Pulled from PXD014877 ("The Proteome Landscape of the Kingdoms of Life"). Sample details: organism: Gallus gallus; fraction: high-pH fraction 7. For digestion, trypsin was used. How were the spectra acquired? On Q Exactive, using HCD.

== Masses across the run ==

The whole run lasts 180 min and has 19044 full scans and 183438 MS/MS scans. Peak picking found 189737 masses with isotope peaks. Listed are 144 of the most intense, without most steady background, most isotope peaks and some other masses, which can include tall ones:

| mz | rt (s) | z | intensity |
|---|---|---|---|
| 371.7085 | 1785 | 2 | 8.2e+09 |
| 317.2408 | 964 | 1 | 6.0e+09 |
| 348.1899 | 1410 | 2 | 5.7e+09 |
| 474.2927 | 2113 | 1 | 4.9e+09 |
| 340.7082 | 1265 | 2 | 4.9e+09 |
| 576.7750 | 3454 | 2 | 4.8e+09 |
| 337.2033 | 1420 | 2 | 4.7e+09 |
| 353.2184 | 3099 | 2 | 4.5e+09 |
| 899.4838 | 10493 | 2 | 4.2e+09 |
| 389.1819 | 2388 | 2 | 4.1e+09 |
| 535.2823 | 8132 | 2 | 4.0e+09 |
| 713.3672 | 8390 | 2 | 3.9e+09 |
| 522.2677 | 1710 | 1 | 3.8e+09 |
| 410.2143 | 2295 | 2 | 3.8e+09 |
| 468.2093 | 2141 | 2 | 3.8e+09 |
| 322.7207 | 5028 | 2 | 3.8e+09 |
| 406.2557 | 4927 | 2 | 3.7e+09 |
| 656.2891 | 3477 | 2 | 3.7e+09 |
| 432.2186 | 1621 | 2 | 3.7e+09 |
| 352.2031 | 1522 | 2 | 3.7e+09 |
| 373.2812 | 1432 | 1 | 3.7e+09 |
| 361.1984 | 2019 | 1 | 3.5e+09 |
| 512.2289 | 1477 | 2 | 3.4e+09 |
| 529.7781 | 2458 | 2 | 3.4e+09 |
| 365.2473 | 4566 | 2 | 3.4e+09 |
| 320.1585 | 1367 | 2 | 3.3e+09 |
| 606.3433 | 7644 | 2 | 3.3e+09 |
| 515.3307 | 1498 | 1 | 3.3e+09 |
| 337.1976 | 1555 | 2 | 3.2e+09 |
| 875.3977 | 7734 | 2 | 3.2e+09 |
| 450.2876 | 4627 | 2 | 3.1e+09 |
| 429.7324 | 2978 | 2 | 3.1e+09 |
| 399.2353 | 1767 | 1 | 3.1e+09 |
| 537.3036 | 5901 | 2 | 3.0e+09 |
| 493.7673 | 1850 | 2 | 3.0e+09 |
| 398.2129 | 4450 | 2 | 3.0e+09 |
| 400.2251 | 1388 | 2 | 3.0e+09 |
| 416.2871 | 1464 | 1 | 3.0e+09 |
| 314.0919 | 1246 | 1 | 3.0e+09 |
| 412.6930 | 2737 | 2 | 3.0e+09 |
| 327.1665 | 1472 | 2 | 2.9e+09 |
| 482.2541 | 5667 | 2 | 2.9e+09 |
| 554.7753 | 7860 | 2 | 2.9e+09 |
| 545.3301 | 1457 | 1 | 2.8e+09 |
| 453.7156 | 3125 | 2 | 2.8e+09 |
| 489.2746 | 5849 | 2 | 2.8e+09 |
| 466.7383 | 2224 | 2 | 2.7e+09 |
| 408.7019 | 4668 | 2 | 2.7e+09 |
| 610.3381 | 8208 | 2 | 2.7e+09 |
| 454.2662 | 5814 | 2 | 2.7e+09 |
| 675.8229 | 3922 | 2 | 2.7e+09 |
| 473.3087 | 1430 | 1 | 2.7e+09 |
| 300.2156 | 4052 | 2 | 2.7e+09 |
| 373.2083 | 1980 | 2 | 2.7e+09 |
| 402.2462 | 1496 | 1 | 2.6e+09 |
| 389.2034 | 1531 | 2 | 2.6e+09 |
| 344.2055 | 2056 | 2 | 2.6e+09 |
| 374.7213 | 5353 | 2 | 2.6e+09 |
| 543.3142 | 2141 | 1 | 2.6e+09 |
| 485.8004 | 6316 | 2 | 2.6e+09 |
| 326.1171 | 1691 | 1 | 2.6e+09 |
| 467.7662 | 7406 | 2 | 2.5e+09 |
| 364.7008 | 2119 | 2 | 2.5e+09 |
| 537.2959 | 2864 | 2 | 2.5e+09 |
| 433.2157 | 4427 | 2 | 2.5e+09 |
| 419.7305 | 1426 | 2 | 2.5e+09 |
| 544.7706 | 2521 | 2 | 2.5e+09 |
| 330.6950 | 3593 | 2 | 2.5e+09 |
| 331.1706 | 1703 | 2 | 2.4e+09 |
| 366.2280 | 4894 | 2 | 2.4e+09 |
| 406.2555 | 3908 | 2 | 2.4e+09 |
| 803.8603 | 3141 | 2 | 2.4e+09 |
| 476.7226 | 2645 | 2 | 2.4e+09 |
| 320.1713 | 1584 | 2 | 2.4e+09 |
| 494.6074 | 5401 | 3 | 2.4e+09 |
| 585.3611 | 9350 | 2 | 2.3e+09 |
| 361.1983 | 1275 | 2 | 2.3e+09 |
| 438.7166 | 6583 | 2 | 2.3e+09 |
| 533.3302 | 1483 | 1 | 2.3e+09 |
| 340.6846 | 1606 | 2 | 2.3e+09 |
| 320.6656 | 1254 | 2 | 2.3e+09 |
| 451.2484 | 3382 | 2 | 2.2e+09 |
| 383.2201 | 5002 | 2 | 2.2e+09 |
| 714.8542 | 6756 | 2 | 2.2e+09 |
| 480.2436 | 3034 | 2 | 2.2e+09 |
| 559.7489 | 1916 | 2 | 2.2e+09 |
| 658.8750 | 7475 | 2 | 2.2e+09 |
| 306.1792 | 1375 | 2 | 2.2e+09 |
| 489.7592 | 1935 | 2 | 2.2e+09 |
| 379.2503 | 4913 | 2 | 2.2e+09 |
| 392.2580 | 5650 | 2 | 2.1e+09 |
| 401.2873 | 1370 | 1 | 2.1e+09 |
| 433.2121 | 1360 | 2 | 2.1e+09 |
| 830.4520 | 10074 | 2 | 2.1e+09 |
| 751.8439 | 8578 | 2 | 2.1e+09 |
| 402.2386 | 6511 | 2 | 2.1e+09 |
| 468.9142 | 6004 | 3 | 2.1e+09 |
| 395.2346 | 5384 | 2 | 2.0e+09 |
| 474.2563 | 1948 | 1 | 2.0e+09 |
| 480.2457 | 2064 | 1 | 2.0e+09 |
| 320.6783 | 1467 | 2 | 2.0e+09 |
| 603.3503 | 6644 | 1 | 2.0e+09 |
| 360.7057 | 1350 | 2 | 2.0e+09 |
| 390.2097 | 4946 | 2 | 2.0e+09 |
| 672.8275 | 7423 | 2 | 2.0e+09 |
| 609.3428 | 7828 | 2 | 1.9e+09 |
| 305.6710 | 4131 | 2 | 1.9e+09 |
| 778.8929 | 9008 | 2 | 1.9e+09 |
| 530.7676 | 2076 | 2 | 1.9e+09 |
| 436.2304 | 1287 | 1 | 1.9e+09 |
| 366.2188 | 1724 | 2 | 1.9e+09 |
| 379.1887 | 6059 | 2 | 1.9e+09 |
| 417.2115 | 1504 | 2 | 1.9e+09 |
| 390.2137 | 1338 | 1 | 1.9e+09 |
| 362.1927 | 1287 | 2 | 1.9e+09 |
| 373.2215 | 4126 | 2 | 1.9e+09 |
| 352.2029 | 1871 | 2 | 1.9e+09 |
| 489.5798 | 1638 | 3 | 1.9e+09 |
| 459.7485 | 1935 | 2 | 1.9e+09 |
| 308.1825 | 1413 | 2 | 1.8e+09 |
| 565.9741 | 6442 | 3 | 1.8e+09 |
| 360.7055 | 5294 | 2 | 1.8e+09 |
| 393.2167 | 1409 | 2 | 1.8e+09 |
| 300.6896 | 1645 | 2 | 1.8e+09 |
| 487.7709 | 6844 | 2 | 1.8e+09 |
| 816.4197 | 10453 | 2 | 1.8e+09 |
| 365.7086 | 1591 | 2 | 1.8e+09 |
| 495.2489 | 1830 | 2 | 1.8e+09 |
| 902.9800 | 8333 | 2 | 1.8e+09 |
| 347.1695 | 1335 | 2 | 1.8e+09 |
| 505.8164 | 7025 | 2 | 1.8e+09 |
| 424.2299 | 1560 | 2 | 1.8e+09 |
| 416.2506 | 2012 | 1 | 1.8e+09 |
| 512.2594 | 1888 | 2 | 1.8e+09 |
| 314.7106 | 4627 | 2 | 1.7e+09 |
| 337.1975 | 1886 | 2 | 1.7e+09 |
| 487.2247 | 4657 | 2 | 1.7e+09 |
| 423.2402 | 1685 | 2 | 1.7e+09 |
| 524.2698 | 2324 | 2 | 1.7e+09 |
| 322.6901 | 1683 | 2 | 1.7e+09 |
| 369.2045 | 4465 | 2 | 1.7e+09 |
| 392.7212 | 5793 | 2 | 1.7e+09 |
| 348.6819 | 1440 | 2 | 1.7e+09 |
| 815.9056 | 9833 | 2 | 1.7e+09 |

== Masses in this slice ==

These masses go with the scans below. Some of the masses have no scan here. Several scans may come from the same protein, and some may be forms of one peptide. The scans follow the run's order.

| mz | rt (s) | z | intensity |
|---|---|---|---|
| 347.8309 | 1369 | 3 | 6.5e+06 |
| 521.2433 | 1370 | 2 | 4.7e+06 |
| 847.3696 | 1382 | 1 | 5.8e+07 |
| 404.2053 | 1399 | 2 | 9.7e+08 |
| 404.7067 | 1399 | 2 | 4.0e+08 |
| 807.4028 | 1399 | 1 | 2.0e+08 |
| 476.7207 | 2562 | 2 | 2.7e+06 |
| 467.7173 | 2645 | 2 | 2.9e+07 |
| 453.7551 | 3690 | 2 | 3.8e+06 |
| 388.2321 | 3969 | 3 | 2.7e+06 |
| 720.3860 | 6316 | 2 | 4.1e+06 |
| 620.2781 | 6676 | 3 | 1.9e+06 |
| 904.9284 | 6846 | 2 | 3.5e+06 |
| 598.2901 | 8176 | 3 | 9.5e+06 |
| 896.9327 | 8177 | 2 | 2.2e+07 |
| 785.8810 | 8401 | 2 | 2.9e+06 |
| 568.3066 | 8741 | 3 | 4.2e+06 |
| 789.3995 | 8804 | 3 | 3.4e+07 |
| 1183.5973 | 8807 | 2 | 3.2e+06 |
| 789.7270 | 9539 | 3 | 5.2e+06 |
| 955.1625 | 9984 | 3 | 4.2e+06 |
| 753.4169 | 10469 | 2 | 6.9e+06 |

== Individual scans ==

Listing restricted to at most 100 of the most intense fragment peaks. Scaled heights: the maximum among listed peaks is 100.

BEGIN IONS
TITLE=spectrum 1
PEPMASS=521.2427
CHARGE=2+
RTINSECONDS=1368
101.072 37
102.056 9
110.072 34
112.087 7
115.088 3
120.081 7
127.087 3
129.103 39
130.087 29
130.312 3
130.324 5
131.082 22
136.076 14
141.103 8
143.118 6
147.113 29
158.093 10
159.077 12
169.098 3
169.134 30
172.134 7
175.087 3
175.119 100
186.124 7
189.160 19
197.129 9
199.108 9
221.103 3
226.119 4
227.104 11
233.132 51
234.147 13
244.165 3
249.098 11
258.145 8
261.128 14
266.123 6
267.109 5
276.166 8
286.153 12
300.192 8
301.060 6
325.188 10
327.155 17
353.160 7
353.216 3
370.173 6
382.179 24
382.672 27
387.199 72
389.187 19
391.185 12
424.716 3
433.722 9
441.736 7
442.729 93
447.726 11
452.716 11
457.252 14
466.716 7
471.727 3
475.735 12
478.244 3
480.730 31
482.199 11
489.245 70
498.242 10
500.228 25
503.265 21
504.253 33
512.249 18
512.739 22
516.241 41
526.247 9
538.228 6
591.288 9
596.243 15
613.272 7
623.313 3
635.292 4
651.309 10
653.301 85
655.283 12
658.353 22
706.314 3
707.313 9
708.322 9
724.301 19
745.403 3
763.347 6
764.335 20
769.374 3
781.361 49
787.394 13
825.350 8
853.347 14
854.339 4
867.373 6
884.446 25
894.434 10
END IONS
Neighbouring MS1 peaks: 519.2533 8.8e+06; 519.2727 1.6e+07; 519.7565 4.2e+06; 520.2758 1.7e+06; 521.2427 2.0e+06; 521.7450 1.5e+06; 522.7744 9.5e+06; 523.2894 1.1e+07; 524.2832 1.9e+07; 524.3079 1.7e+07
Candidate: M[+15.9949]LQHEPDR 99%
Annotated peaks: y1 175.12, y5 653.30, y3 387.20, precursor-CH4SO(2+) 489.25, a2 233.13, y6 781.36, y4 516.24, Q immonium 101.07, H immonium 110.07, y6-NH3(2+) 382.67, y6-H2O(2+) 382.18, y6-NH3 764.34, b3 389.19, y5(2+) 327.16, b2 261.13, b5 655.28, y6(2+) 391.19, y7(2+) 447.73, b3-CH4SO 325.19, y1-NH3 158.09, b2-CH4SO 197.13, b4 526.25, b5-CH4SO 591.29, E immonium 102.06, R-NH3 immonium 112.09, y3-NH3 370.17, y6-H2O 763.35, b7 867.37, y5-H2O 635.29

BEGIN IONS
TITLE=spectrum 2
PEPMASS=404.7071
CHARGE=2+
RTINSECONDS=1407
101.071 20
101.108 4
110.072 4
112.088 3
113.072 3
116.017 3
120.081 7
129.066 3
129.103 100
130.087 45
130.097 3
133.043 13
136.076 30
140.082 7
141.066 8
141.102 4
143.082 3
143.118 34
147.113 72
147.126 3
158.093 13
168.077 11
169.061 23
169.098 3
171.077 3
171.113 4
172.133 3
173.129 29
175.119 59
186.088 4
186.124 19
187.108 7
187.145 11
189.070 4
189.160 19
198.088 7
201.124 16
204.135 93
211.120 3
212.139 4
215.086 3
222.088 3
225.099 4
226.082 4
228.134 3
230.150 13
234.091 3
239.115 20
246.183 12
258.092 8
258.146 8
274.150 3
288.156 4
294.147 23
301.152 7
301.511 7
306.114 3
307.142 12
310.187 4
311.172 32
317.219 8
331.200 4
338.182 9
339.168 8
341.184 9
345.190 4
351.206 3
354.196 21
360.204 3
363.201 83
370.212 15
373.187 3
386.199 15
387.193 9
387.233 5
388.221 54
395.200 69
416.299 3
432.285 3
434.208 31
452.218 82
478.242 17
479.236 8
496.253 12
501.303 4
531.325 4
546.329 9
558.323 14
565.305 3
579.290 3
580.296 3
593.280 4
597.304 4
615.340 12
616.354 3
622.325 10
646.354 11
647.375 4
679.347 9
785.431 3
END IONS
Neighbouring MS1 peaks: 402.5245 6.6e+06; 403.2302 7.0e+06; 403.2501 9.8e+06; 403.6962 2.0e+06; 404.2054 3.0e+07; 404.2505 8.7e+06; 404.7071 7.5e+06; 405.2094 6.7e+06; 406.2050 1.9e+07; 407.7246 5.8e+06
Candidate: QGGLGTM[+15.9949]K at M+1 99%
Annotated peaks: y1-H2O 129.10, y4 452.22, y1 147.11, y3 395.20, y4-CH4SO 388.22, y1-NH3 130.09, y4-H2O 434.21, b2-NH3 169.06, y2 294.15, a1 101.07, y6-CH4SO 558.32, a2 158.09, y2-CH4SO 230.15, b6-H2O 496.25, b2-H2O 168.08, y6 622.33, y7 679.35, b4-H2O 338.18, b4-NH3 339.17, b3-NH3 226.08, b7-CH4SO 597.30, K immonium 101.11, b2 186.09, y3-CH4SO 331.20, y5-CH4SO 501.30, b3-H2O 225.10, int GTM[+15.9949] 306.11, y5 565.31, y5-H2O(2+) 274.15, int GGL 228.13

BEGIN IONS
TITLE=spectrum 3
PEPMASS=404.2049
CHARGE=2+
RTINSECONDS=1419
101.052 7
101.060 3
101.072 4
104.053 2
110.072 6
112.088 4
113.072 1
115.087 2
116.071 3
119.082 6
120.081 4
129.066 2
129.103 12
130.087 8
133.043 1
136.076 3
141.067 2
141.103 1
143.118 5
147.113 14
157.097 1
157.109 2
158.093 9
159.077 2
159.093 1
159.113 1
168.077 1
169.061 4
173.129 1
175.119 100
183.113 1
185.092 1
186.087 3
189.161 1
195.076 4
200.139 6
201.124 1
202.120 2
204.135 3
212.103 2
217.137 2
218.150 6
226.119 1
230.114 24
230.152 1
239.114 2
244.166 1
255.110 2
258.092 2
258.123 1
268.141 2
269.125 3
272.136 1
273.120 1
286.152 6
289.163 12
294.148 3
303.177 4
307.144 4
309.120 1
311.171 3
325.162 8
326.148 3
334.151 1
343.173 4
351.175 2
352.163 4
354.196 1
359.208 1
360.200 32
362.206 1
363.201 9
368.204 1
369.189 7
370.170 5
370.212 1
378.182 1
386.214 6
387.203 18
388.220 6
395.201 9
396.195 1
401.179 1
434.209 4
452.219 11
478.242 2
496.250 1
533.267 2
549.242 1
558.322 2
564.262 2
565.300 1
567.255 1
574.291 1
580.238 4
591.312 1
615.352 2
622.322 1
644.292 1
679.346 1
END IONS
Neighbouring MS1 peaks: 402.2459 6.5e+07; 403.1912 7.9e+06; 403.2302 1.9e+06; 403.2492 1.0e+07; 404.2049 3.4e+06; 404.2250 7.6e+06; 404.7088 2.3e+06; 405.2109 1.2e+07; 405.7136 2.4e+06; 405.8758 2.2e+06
Candidate: QGGLGTM[+15.9949]K 99%
Annotated peaks: y1 147.11, y1-H2O 129.10, y4 452.22, y3 395.20, a2 158.09, y1-NH3 130.09, y4-CH4SO 388.22, y4-H2O 434.21, a1 101.07, b2-NH3 169.06, b2 186.09, y2 294.15, M immonium 104.05, y6-CH4SO 558.32, y6 622.32, y5 565.30, b2-H2O 168.08, y7 679.35, b6-H2O 496.25, y2-CH4SO 230.15

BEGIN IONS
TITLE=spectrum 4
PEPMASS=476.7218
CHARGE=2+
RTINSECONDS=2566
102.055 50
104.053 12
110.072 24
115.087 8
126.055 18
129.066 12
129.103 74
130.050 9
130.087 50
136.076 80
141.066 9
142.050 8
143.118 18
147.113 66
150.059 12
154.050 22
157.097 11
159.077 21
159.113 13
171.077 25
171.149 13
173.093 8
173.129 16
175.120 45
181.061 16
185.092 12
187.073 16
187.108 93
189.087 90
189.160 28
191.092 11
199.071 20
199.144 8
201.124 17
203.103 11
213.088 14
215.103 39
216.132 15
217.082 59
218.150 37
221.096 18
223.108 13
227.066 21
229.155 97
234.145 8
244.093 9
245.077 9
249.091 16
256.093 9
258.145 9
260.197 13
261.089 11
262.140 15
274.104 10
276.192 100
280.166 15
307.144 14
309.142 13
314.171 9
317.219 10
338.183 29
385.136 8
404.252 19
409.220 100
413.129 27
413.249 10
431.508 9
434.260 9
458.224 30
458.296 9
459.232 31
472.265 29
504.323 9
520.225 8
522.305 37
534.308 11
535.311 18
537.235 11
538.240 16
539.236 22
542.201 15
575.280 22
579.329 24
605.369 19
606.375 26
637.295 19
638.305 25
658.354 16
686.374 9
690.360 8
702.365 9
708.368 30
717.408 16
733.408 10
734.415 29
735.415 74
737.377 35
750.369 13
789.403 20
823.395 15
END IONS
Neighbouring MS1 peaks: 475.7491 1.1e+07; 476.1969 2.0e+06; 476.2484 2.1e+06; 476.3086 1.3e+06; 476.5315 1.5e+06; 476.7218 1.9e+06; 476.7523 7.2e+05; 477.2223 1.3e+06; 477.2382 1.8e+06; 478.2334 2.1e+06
Candidate: EDEGIAYR 99%
Annotated peaks: y3 409.22, Y immonium 136.08, a2 217.08, a1 102.06, y1 175.12, y4 522.31, y6 708.37, y2 338.18, b4-H2O 413.13, y5 579.33, b2-H2O 227.07, y7 823.40, b2 245.08, y6-H2O 690.36

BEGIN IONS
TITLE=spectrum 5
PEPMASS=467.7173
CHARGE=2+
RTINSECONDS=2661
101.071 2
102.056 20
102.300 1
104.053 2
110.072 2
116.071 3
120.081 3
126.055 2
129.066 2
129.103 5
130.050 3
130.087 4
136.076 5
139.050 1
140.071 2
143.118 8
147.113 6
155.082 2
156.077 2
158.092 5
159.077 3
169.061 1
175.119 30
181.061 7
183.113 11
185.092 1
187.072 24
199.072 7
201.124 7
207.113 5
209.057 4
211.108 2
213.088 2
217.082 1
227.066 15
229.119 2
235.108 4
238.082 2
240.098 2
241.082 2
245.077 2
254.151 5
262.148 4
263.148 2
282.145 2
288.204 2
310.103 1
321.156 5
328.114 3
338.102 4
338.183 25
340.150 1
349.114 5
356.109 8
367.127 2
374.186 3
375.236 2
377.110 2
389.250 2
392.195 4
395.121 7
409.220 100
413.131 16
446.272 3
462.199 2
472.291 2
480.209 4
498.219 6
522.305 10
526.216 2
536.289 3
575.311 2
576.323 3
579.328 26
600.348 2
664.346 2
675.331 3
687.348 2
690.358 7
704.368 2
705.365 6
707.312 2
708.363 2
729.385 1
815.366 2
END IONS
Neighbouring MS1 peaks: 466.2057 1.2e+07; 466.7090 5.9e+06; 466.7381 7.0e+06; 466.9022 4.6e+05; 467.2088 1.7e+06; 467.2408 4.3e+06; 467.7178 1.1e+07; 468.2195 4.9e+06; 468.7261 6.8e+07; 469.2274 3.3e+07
Against scan 4, the neutral mass is about 18.01 Da lighter. Shared peaks include scan 4's y1, y2, y3, y4, y5 and y6. Moved by the same mass: that scan's b2 to 227.07.
Candidate: ED[-18.0106]EGIAYR 65%; else E[-18.0106]DEGIAYR 15%; else EDE[-18.0106]GIAYR 5%
The peaks do not settle the modification site.
Annotated peaks (first sequence): y3 409.22, y1 175.12, y5 579.33, y2 338.18, int EG 187.07, a1 102.06, b4 413.13, b2 227.07, y4 522.31, b3 356.11, y6-H2O 690.36, a2 199.07, b4-H2O 395.12, a5 498.22, Y immonium 136.08, y2-NH3 321.16, int AY-CO 207.11, y1-NH3 158.09, b2-H2O 209.06, y3-NH3 392.20, b3-H2O 338.10, int AY 235.11, a3 328.11, int EG-CO 159.08, y6 708.36, b5 526.22, int EG-H2O 169.06

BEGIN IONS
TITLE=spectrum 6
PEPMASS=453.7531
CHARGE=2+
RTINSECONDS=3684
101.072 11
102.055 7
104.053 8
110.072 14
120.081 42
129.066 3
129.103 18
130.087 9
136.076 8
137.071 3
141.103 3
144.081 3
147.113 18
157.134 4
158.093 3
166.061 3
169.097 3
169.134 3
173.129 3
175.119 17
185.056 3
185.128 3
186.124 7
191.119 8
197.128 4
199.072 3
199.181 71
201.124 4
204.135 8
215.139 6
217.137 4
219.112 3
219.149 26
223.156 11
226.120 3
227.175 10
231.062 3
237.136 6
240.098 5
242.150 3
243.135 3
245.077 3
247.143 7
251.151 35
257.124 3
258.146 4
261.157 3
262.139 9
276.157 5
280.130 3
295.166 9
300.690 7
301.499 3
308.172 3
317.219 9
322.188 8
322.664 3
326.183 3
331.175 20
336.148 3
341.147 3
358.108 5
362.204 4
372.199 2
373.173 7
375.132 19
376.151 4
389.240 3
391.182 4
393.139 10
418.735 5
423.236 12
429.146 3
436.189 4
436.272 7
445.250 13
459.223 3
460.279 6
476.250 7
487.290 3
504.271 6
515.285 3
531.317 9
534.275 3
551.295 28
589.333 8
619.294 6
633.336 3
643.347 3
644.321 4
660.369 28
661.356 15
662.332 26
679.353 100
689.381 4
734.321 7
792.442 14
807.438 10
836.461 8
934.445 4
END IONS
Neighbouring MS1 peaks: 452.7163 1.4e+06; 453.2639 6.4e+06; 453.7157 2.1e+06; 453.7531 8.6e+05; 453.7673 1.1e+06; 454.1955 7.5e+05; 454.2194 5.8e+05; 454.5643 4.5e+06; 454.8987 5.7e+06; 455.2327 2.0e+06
Candidate: VFAINNTK 85%
Annotated peaks: F immonium 120.08, y6 660.37, a2 219.15, y1-H2O 129.10, y1 147.11, y7 807.44, y1-NH3 130.09, y5(2+) 295.17, y5 589.33, b2 247.14, y4 476.25, y3 362.20, y4-NH3 459.22, y6-NH3 643.35

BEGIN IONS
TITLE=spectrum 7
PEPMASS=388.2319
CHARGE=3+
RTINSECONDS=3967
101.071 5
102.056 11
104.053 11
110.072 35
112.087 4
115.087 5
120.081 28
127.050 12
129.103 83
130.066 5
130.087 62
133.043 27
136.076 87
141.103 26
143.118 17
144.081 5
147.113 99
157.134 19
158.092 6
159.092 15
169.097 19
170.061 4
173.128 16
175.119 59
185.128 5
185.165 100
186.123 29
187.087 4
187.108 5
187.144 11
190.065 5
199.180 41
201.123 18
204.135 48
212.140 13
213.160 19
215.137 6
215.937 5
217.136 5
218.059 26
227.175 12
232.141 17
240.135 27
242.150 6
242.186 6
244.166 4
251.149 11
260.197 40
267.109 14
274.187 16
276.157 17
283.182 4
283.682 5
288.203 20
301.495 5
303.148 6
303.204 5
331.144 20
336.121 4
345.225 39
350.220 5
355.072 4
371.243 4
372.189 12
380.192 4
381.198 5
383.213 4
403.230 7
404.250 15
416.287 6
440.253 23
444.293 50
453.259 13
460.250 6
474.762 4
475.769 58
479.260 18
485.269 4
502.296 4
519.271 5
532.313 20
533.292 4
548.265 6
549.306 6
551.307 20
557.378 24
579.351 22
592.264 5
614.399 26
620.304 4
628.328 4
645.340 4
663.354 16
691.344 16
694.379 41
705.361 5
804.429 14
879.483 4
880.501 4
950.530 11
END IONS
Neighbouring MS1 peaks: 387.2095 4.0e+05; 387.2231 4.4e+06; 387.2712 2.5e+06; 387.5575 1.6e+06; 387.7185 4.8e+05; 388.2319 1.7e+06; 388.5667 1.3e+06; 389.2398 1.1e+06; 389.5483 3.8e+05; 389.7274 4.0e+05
Candidate: VIAK[+57.0215]DYGVLK 75%
Annotated peaks: a2 185.17, y1 147.11, Y immonium 136.08, y1-H2O 129.10, y1-NH3 130.09, y8(2+) 475.77, y6 694.38, y2 260.20, y7(2+) 440.25, y5 579.35, y9(2+) 532.31, b2 213.16, b7 804.43, int AK[+57.0215]D 372.19, y8 950.53, y4 416.29, y2-H2O 242.19, int IAK[+57.0215]D 485.27, int DYG 336.12

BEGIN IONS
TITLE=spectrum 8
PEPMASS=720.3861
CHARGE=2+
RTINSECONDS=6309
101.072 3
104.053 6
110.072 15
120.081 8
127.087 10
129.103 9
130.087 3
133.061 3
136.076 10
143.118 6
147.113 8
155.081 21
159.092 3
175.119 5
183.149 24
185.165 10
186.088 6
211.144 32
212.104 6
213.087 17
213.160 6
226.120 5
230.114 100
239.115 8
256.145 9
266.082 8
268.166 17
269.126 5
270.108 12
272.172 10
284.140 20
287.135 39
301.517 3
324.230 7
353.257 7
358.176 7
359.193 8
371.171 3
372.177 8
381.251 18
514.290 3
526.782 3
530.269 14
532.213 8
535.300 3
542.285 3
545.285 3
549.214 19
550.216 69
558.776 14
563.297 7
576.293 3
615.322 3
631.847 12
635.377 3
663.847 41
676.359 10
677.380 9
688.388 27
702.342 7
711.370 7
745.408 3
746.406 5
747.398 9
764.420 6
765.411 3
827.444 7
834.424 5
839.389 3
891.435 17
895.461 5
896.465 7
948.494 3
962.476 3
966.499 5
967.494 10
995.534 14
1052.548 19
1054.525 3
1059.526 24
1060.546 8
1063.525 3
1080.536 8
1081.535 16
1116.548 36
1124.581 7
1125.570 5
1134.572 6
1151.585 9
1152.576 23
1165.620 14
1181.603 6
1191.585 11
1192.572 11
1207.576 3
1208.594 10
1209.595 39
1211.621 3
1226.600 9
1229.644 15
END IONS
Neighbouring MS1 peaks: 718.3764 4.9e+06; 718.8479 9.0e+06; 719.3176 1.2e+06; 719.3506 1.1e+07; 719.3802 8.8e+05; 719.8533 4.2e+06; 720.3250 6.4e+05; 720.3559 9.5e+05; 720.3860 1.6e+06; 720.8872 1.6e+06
Candidate: LPLGPAGSAGM[+15.9949]SLPR 99%
Annotated peaks: y14(2+) 663.85, int AGSA 287.14, y12 1116.55, b2 211.14, precursor-CH4SO(2+) 688.39, y11 1059.53, a2 183.15, y12-CH4SO 1052.55, b4 381.25, int PLG 268.17, y9 891.44, y13 1229.64, y11(2+) 530.27, y12(2+) 558.78, y11-CH4SO 995.53, y14-CH4SO(2+) 631.85, y2 272.17, y9-CH4SO 827.44, b3 324.23, a4 353.26, M immonium 104.05, int GPA 226.12, y8 834.42, y1 175.12, y13-H2O 1211.62, y12-CH4SO(2+) 526.78, y10 962.48, y13(2+) 615.32

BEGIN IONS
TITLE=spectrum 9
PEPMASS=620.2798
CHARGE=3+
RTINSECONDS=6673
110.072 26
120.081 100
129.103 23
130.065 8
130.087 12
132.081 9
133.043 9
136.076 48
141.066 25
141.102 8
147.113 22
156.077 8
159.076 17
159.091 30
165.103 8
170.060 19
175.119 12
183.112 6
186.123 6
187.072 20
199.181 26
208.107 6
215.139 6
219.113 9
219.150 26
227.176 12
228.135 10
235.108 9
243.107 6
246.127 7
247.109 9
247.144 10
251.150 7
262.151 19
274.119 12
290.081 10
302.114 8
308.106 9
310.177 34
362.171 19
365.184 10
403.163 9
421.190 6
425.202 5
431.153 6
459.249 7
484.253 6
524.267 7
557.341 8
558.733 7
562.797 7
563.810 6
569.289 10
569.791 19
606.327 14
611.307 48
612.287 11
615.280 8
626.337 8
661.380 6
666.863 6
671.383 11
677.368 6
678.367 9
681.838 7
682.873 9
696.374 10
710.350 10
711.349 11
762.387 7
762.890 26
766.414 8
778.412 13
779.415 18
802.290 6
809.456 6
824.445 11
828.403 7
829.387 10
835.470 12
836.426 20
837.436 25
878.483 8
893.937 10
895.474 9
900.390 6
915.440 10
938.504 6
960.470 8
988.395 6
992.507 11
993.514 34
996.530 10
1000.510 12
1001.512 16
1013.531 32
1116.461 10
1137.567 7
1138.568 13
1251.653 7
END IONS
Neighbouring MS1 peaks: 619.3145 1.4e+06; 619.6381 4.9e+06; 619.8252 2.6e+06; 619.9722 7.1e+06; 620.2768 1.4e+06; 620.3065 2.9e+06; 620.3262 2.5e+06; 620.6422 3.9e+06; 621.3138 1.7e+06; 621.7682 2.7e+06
Candidate: INC[+57.0215]EIIGASVDSHFC[+57.0215]H 55%
Annotated peaks: F immonium 120.08, H immonium 110.07, b5-H2O 612.29, b2 228.14, y10 1116.46, C(cam) immonium 133.04, y1 156.08, y11(2+) 615.28, y10(2+) 558.73, y8 988.40, y6 802.29

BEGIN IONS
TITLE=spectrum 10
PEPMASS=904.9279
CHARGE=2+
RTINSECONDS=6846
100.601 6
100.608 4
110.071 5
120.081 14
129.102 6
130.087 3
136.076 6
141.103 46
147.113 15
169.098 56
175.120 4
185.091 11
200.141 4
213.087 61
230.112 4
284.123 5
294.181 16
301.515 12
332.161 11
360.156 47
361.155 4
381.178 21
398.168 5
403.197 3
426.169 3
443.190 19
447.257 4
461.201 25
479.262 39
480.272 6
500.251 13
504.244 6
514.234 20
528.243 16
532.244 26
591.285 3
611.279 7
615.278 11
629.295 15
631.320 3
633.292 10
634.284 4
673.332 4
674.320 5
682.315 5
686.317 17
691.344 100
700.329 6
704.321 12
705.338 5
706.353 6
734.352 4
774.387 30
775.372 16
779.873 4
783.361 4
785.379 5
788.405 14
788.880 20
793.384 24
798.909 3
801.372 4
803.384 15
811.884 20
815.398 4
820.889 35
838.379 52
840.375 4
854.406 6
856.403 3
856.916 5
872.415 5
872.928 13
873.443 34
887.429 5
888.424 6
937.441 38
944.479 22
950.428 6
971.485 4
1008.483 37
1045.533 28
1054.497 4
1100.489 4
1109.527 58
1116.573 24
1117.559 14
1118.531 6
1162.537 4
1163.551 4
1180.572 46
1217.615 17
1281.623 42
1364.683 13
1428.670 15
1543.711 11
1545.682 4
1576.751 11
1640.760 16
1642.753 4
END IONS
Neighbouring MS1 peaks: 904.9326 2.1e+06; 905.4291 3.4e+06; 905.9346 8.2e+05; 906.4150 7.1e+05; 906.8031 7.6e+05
Candidate: PAPDFTATAVM[+15.9949]PDGQFK 99%
Annotated peaks: y6 691.34, int PD 213.09, y10 1109.53, b2 169.10, y7 838.38, int PDF 360.16, a2 141.10, y11 1180.57, y12 1281.62, y4 479.26, y8 937.44, y9 1008.48, y15(2+) 820.89, y8-CH4SO 873.44, y10-CH4SO 1045.53, int PDFTA 532.24, int PDFT 461.20, y11-CH4SO 1116.57, y9-CH4SO 944.48, b4 381.18, y15-H2O(2+) 811.88, y12-CH4SO 1217.62, b5 528.24, y2 294.18, y15 1640.76, y1 147.11, b6 629.30, y13 1428.67, F immonium 120.08, precursor-CH4SO(2+) 872.93, a5 500.25, y13-CH4SO 1364.68, int PD-CO 185.09, y14 1543.71, int PDFTAT 633.29, b6-H2O 611.28, b9-H2O 854.41, b7 700.33, b11 1118.53, y1-H2O 129.10, int APD 284.12, b7-H2O 682.32, b9 872.42, y6-NH3 674.32, int PDGQ 398.17, b10 971.49, y6-H2O 673.33, y11-NH3 1163.55, b8 801.37, b8-H2O 783.36, y1-NH3 130.09, y16(2+) 856.40

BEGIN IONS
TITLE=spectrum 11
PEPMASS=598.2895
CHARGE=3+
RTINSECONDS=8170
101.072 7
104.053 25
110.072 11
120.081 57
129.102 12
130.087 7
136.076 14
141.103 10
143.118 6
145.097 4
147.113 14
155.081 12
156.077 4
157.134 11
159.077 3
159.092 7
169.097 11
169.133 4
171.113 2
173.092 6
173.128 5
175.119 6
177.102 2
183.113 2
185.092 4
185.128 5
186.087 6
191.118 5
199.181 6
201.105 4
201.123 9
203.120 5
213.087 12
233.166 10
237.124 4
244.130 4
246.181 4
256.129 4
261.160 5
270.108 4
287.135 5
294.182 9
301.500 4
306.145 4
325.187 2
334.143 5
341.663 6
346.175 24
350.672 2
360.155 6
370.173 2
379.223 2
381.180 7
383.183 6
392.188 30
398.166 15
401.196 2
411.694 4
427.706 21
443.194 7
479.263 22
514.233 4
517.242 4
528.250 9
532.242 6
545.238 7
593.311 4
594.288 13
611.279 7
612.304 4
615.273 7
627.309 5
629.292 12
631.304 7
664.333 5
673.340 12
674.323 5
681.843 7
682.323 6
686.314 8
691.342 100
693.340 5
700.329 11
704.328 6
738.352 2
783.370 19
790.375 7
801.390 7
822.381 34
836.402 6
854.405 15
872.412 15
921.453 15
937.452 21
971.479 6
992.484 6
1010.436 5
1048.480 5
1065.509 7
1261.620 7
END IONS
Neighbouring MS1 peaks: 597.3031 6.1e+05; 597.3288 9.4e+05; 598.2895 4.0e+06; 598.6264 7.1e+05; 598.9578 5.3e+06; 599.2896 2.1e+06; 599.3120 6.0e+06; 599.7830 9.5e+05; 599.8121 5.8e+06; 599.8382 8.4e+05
Compared with scan 10, the neutral mass is about 15.99 Da lighter. Recurring here: scan 10's b7, b8, b9, b10, y1, y2, y4 and y6. Shifted by that mass: scan 10's y7 to 822.38, y8 to 921.45, y9 to 992.48.
Candidate: PAPDFTATAVMPDGQFK 99%
Annotated peaks: y6 691.34, F immonium 120.08, y7 822.38, M immonium 104.05, y6(2+) 346.18, y4 479.26, b8-H2O 783.37, b9-H2O 854.41, b9 872.41, y8 921.45, int PDGQ 398.17, y1 147.11, y5 594.29, int PD 213.09, b6 629.29, y1-H2O 129.10, int TA-H2O 155.08, y6-H2O 673.34, b7 700.33, b2 169.10, a2 141.10, y2 294.18, b5 528.25, Q immonium 101.07, y1-NH3 130.09, int VMPD 443.19, b8 801.39, int PDGQF 545.24, b6-H2O 611.28, b4 381.18, int PDF 360.16, b7-H2O 682.32, y9 992.48, int TA 173.09, b10 971.48, int AV-CO 143.12, int GQ 186.09, int PDFTA 532.24, y6-NH3 674.32, y7(2+) 411.69, int TA-CO 145.10, int ATA 244.13, int PD-CO 185.09, int PDG 270.11, int AV 171.11

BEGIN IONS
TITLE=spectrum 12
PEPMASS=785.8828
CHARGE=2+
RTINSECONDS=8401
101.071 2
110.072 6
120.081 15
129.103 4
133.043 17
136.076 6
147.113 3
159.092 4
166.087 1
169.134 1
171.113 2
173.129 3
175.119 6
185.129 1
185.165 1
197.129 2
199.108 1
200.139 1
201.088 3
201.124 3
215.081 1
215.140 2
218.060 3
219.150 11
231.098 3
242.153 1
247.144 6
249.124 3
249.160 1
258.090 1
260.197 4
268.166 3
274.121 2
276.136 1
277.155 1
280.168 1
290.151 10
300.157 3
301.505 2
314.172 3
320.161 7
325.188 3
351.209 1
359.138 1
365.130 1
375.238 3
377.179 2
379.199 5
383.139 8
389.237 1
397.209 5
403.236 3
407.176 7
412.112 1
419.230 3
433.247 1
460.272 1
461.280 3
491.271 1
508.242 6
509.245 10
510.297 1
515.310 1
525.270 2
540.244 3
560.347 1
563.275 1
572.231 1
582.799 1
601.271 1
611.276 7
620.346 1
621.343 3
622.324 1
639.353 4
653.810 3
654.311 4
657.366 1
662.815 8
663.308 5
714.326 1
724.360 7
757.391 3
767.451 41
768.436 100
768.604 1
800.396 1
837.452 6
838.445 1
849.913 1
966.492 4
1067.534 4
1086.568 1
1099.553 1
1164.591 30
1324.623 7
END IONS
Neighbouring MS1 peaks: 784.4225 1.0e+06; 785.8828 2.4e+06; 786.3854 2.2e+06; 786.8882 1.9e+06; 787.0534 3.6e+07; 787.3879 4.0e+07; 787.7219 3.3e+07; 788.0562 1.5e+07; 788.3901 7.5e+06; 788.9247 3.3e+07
Candidate: FVC[+57.0215]PTEIIAYSDR 99%
Annotated peaks: y10 1164.59, C(cam) immonium 133.04, F immonium 120.08, a2 219.15, y2 290.15, y11(2+) 662.82, b3 407.18, y6 724.36, y11 1324.62, y5 611.28, b2 247.14, Y immonium 136.08, y7 837.45, y1 175.12, y8 966.49, y9 1067.53, y11-H2O(2+)+i 654.31, y11-H2O(2+) 653.81, y7(2+) 419.23, y4 540.24, int IIAY 461.28, y9-H2O(2+) 525.27, y3 377.18, y10(2+) 582.80, int C[+57.0215]PT 359.14

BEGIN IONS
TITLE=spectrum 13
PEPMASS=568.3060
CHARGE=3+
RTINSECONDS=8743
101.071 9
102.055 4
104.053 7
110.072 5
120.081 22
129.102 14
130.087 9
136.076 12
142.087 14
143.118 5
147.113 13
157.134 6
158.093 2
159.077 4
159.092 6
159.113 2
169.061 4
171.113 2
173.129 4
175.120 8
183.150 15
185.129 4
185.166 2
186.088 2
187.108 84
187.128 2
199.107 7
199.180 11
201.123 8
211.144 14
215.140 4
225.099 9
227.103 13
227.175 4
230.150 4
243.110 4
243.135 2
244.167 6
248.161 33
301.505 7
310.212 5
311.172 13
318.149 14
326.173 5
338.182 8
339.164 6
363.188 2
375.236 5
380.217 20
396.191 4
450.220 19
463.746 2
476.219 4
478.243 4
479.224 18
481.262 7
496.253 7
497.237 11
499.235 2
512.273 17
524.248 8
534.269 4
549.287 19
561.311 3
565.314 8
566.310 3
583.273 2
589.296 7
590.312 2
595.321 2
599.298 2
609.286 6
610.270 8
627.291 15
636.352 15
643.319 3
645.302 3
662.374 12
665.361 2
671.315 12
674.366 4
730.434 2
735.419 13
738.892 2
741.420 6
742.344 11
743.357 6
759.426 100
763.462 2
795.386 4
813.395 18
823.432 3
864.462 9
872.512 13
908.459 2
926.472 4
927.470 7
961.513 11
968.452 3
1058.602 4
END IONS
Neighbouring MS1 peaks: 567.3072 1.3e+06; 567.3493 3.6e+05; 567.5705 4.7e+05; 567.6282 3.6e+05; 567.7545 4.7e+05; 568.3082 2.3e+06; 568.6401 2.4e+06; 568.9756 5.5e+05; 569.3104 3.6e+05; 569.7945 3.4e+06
Candidate: QGGLGTMK[+58.0055]IPLVSDTK 75%
Annotated peaks: y7 759.43, int VS 187.11, y2 248.16, y7(2+) 380.22, y5 549.29, y4 450.22, b8-H2O 813.40, b10-H2O(2+) 512.27, int IP-CO 183.15, b7-H2O 627.29, int IP 211.14, int MK[+58.0055] 318.15, y1-H2O 129.10, y8 872.51, y1 147.11, y6 662.37, b6-NH3 497.24, b3-H2O 225.10, y1-NH3 130.09, a1 101.07, b4-H2O 338.18, M immonium 104.05, b6-H2O 496.25, b9-NH3 927.47, y7-H2O 741.42, b4-NH3 339.16, int GL-CO 143.12, int PLV 310.21, y12(2+) 674.37, y2-H2O 230.15, b5-NH3 396.19, int GTMK[+58.0055] 476.22, b3 243.11, b9-H2O 926.47, b2-NH3 169.06, y9 1058.60, int GT 159.08, b7 645.30, b9-H2O(2+) 463.75, int GL 171.11, y3 363.19, b2 186.09, a2 158.09, int VS-CO 159.11, y12-H2O(2+) 665.36

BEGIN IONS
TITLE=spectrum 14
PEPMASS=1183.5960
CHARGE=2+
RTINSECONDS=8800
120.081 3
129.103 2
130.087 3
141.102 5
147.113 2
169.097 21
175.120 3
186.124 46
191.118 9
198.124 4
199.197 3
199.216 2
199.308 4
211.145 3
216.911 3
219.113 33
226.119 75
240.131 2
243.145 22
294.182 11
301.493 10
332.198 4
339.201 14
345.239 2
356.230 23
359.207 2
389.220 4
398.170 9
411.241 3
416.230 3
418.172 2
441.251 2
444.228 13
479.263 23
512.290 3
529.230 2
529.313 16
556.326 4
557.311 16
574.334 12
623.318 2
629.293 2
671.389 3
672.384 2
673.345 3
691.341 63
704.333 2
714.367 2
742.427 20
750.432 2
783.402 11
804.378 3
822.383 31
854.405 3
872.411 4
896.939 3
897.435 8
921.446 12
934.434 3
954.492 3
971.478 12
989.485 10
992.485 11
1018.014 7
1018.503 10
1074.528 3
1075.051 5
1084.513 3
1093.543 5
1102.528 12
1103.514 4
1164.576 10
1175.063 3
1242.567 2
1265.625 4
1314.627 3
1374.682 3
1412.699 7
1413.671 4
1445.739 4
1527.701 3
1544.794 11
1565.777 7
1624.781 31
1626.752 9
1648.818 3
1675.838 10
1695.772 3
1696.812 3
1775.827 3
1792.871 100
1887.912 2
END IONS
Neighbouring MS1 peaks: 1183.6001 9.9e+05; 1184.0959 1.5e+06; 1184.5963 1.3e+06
Against scan 11, the neutral mass is about 573.33 Da heavier. Recurring here: scan 11's y1, y2, y4, y6, y7, y8 and y9. Shifted by that mass: that scan's b2 to 742.43 (b7 here), b4 to 954.49 (b9 here), b9 to 1445.74 (b14 here), b10 to 1544.79 (b15 here).
Candidate: AFIGK[+57.0215]PAPDFTATAVMPDGQFK 90%
Annotated peaks: y17 1792.87, y6 691.34, b2 219.11, y15 1624.78, y7 822.38, y4 479.26, int IGK[+57.0215] 356.23, int GK[+57.0215] 243.15, int PA 169.10, b7 742.43, b5-NH3 557.31, b5 574.33, y8 921.45, y2 294.18, b15 1544.79, y9 992.49, y18(2+) 989.49, b16 1675.84, y11 1164.58, int PDGQ 398.17, a2 191.12, y19(2+) 1018.01, y13 1412.70, y10 1093.54, int PA-CO 141.10, b3 332.20, b14 1445.74, b4 389.22, b5-H2O 556.33, y12 1265.63, y17(2+) 896.94, y17-NH3 1775.83, y20(2+) 1074.53, y16 1695.77, b6 671.39, b13 1374.68, F immonium 120.08, y7-H2O 804.38, y14 1527.70, precursor-NH3(2+) 1175.06, b9 954.49, y1-NH3 130.09, b18 1887.91, b14-H2O(2+) 714.37, y1-H2O 129.10, int PAPDFT 629.29, y1 147.11

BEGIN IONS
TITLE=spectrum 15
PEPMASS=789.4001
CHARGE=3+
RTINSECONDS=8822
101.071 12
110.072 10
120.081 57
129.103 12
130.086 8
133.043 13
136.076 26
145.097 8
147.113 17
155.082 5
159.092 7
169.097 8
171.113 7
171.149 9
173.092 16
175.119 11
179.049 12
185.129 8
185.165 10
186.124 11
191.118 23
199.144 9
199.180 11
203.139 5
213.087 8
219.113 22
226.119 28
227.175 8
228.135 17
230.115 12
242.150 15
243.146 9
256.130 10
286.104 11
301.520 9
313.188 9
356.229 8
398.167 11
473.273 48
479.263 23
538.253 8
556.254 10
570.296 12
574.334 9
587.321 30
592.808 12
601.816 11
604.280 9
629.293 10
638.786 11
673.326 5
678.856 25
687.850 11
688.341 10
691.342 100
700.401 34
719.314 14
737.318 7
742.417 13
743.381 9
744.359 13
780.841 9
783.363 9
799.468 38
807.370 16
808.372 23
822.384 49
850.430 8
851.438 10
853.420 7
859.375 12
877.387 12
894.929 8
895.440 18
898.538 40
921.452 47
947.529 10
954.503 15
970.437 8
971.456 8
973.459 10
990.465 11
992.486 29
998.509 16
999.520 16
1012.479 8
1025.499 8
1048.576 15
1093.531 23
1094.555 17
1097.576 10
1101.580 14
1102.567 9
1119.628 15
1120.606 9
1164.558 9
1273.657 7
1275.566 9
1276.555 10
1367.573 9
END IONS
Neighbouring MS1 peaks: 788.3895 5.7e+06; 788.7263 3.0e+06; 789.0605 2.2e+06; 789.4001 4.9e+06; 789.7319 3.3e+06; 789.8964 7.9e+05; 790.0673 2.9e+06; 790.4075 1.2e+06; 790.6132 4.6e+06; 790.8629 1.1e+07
The same neutral mass as scan 14, in a different charge state and at about the same time. The peaks in common include that scan's y1, y4, y6, y7, y8, y9, y10 and y11.
Candidate: AFIGK[+57.0215]PAPDFTATAVMPDGQFK 70%
Annotated peaks: y6 691.34, F immonium 120.08, y7 822.38, y8 921.45, y9 992.49, b13-H2O(2+) 678.86, y10 1093.53, y4 479.26, a2 191.12, b2 219.11, y1 147.11, b9 954.50, b10 1101.58, b7 742.42, b11-H2O(2+) 592.81, y1-H2O 129.10, Q immonium 101.07, b11(2+) 601.82, b13(2+) 687.85, int PDGQ 398.17, int PAPDFT 629.29, b5 574.33, y11 1164.56, int IGK[+57.0215] 356.23, y1-NH3 130.09, b12 1273.66, y6-H2O 673.33

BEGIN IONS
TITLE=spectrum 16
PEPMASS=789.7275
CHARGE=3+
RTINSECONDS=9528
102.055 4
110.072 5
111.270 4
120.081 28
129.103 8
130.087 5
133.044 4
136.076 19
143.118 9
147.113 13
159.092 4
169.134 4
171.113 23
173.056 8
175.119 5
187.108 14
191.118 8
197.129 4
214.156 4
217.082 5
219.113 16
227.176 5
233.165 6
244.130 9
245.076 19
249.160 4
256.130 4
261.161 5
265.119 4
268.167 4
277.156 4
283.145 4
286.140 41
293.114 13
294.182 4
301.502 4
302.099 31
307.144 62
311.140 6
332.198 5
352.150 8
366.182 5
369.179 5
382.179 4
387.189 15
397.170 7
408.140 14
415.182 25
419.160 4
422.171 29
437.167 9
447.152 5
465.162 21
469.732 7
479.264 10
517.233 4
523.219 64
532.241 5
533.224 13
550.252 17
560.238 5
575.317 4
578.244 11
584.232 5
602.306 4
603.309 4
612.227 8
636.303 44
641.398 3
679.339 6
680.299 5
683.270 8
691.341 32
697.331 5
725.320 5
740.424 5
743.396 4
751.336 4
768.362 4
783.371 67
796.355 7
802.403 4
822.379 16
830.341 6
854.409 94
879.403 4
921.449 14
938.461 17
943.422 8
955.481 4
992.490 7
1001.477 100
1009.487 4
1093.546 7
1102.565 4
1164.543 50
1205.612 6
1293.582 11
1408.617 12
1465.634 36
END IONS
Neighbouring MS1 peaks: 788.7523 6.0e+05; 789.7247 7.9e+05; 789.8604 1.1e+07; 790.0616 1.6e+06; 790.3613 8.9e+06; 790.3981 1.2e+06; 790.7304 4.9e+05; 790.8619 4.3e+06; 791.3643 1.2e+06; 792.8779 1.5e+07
Against scan 14, the neutral mass is about 0.98 Da heavier. Shared peaks include scan 14's y1, y2, y4, y6, y7, y8, y9 and y10. Moved by the same mass: scan 14's b5 to 575.32, b7 to 743.40, b9 to 955.48.
Candidate: AFIGK[+58.0055]PAPDFTATAVMPDGQFK 70%
Annotated peaks: y6 691.34, F immonium 120.08, b9-NH3 938.46, y7 822.38, b2 219.11, y8 921.45, y1 147.11, y4 479.26, y1-H2O 129.10, a2 191.12, y10 1093.55, b9-NH3(2+) 469.73, y9 992.49, b13-H2O(2+) 679.34, y1-NH3 130.09, b3 332.20, y19-H2O(2+) 1009.49, b5 575.32, b7 743.40, y2-NH3 277.16, b10 1102.57, b11(2+) 602.31, y2 294.18, b9 955.48

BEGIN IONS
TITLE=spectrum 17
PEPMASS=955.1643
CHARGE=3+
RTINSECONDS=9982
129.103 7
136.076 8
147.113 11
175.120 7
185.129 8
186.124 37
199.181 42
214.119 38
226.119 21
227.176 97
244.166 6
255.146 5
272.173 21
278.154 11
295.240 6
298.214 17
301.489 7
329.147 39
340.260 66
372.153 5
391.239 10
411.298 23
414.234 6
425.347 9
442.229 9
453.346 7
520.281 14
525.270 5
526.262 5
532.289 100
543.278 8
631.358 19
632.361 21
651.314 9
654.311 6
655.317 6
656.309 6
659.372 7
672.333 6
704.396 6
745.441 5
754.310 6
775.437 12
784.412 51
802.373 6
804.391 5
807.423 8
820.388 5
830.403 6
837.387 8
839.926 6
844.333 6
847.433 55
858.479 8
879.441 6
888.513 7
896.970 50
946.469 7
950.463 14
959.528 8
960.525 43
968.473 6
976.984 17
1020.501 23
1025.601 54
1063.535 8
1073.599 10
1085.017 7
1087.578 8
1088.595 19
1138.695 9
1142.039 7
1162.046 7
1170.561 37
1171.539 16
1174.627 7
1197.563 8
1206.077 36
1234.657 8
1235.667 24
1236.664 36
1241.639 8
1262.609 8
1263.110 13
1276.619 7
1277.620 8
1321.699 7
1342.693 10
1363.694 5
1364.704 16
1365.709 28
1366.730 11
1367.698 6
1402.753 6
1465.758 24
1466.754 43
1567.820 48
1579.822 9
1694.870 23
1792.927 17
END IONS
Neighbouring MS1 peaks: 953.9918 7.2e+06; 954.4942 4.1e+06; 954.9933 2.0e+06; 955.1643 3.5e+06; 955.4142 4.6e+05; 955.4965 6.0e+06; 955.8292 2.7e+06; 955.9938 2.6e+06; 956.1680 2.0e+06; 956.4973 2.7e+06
Candidate: no peptide assigned

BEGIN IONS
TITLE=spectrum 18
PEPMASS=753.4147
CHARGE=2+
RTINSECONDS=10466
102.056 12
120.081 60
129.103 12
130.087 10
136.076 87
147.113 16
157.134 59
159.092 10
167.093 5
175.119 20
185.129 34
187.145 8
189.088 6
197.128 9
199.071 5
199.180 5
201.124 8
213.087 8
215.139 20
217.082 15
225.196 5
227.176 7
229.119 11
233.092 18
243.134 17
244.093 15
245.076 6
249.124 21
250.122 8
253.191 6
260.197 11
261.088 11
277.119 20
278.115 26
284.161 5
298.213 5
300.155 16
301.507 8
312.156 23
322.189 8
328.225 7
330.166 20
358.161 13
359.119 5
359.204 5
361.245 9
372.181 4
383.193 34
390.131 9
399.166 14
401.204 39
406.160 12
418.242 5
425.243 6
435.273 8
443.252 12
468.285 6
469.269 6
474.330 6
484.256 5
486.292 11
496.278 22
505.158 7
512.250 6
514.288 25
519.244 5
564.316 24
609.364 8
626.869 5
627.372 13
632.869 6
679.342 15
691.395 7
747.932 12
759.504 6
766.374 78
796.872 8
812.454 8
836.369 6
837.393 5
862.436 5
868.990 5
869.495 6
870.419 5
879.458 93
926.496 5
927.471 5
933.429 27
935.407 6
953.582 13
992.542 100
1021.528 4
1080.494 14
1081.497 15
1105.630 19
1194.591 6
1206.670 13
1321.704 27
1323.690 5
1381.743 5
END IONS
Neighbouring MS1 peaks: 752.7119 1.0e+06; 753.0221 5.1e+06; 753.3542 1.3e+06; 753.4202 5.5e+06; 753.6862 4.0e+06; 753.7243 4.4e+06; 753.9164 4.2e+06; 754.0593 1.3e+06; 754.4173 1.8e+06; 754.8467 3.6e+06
Candidate: AIDTLLISDELFR 99%
Annotated peaks: y8 992.54, y7 879.46, y6 766.37, F immonium 120.08, a2 157.13, b4 401.20, b4-H2O 383.19, b2 185.13, y11 1321.70, b5 514.29, y4 564.32, int IDT-H2O 312.16, b5-H2O 496.28, int IDT 330.17, int TL 215.14, y1 175.12, y9 1105.63, int EL 243.13, b3 300.16, y5 679.34, int DT 217.08, y10 1206.67, int DEL 358.16, b6 627.37, int IDTL 443.25, E immonium 102.06, a5 486.29, int ID 229.12, int TL-H2O 197.13, y3 435.27, int IS 201.12, y2 322.19, b6-H2O 609.36, int TL-CO 187.15, int TLL 328.23, int LL 227.18, int DE 245.08, int DT-CO 189.09, int DT-H2O 199.07, int LL-CO 199.18, y7-NH3 862.44, y3-NH3 418.24

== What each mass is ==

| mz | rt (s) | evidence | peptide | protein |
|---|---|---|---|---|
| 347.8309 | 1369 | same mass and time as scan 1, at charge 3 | M[+15.9949]LQHEPDR | PELO |
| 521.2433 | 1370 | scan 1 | M[+15.9949]LQHEPDR | PELO |
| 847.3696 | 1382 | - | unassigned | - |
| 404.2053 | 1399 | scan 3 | QGGLGTM[+15.9949]K | PRDX1 |
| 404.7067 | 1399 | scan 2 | QGGLGTM[+15.9949]K at M+1 | PRDX1 |
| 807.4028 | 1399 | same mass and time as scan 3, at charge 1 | QGGLGTM[+15.9949]K | PRDX1 |
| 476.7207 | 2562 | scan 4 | EDEGIAYR | PRDX1 (or a close relative) |
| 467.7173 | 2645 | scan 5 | ED[-18.0106]EGIAYR (site uncertain) | PRDX1 (or a close relative) |
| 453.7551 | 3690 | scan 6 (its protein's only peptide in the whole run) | VFAINNTK | HRAS (or a close relative) (rests on one peptide) |
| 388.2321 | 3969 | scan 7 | VIAK[+57.0215]DYGVLK (uncertain) | PRDX1, if the peptide is right |
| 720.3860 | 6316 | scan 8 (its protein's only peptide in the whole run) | LPLGPAGSAGM[+15.9949]SLPR | TMEM245 (rests on one peptide) |
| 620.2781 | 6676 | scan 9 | INC[+57.0215]EIIGASVDSHFC[+57.0215]H (uncertain) | PRDX1, if the peptide is right |
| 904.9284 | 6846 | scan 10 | PAPDFTATAVM[+15.9949]PDGQFK | PRDX1 |
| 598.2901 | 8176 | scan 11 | PAPDFTATAVMPDGQFK | PRDX1 |
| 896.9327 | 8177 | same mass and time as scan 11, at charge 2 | PAPDFTATAVMPDGQFK | PRDX1 |
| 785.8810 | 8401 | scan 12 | FVC[+57.0215]PTEIIAYSDR | PRDX1 |
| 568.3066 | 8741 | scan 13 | QGGLGTMK[+58.0055]IPLVSDTK (uncertain) | PRDX1, if the peptide is right |
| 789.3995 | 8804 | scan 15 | AFIGK[+57.0215]PAPDFTATAVMPDGQFK (uncertain) | PRDX1, if the peptide is right |
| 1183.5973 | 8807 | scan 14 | AFIGK[+57.0215]PAPDFTATAVMPDGQFK | PRDX1 |
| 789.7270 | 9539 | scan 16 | AFIGK[+58.0055]PAPDFTATAVMPDGQFK (uncertain) | PRDX1, if the peptide is right |
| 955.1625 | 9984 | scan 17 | unassigned | - |
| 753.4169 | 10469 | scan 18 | AIDTLLISDELFR | PELO |

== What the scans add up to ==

- Scans 1 and 18: 2 peptides of Protein pelota homolog (PELO, Q5ZK01). These scans cover residues 284-291 and 307-319 of its 385 residues.
- Scans 2, 3, 4, 5, 10, 11, 12 and 14: 5 peptides of Peroxiredoxin-1 (PRDX1, P0CB50). These scans cover residues 6-27, 50-62, 94-101 and 121-128 of its 199 residues. 1 of the peptides could also come from a close relative. Scans 7, 9, 13, 15 and 16 may belong here too.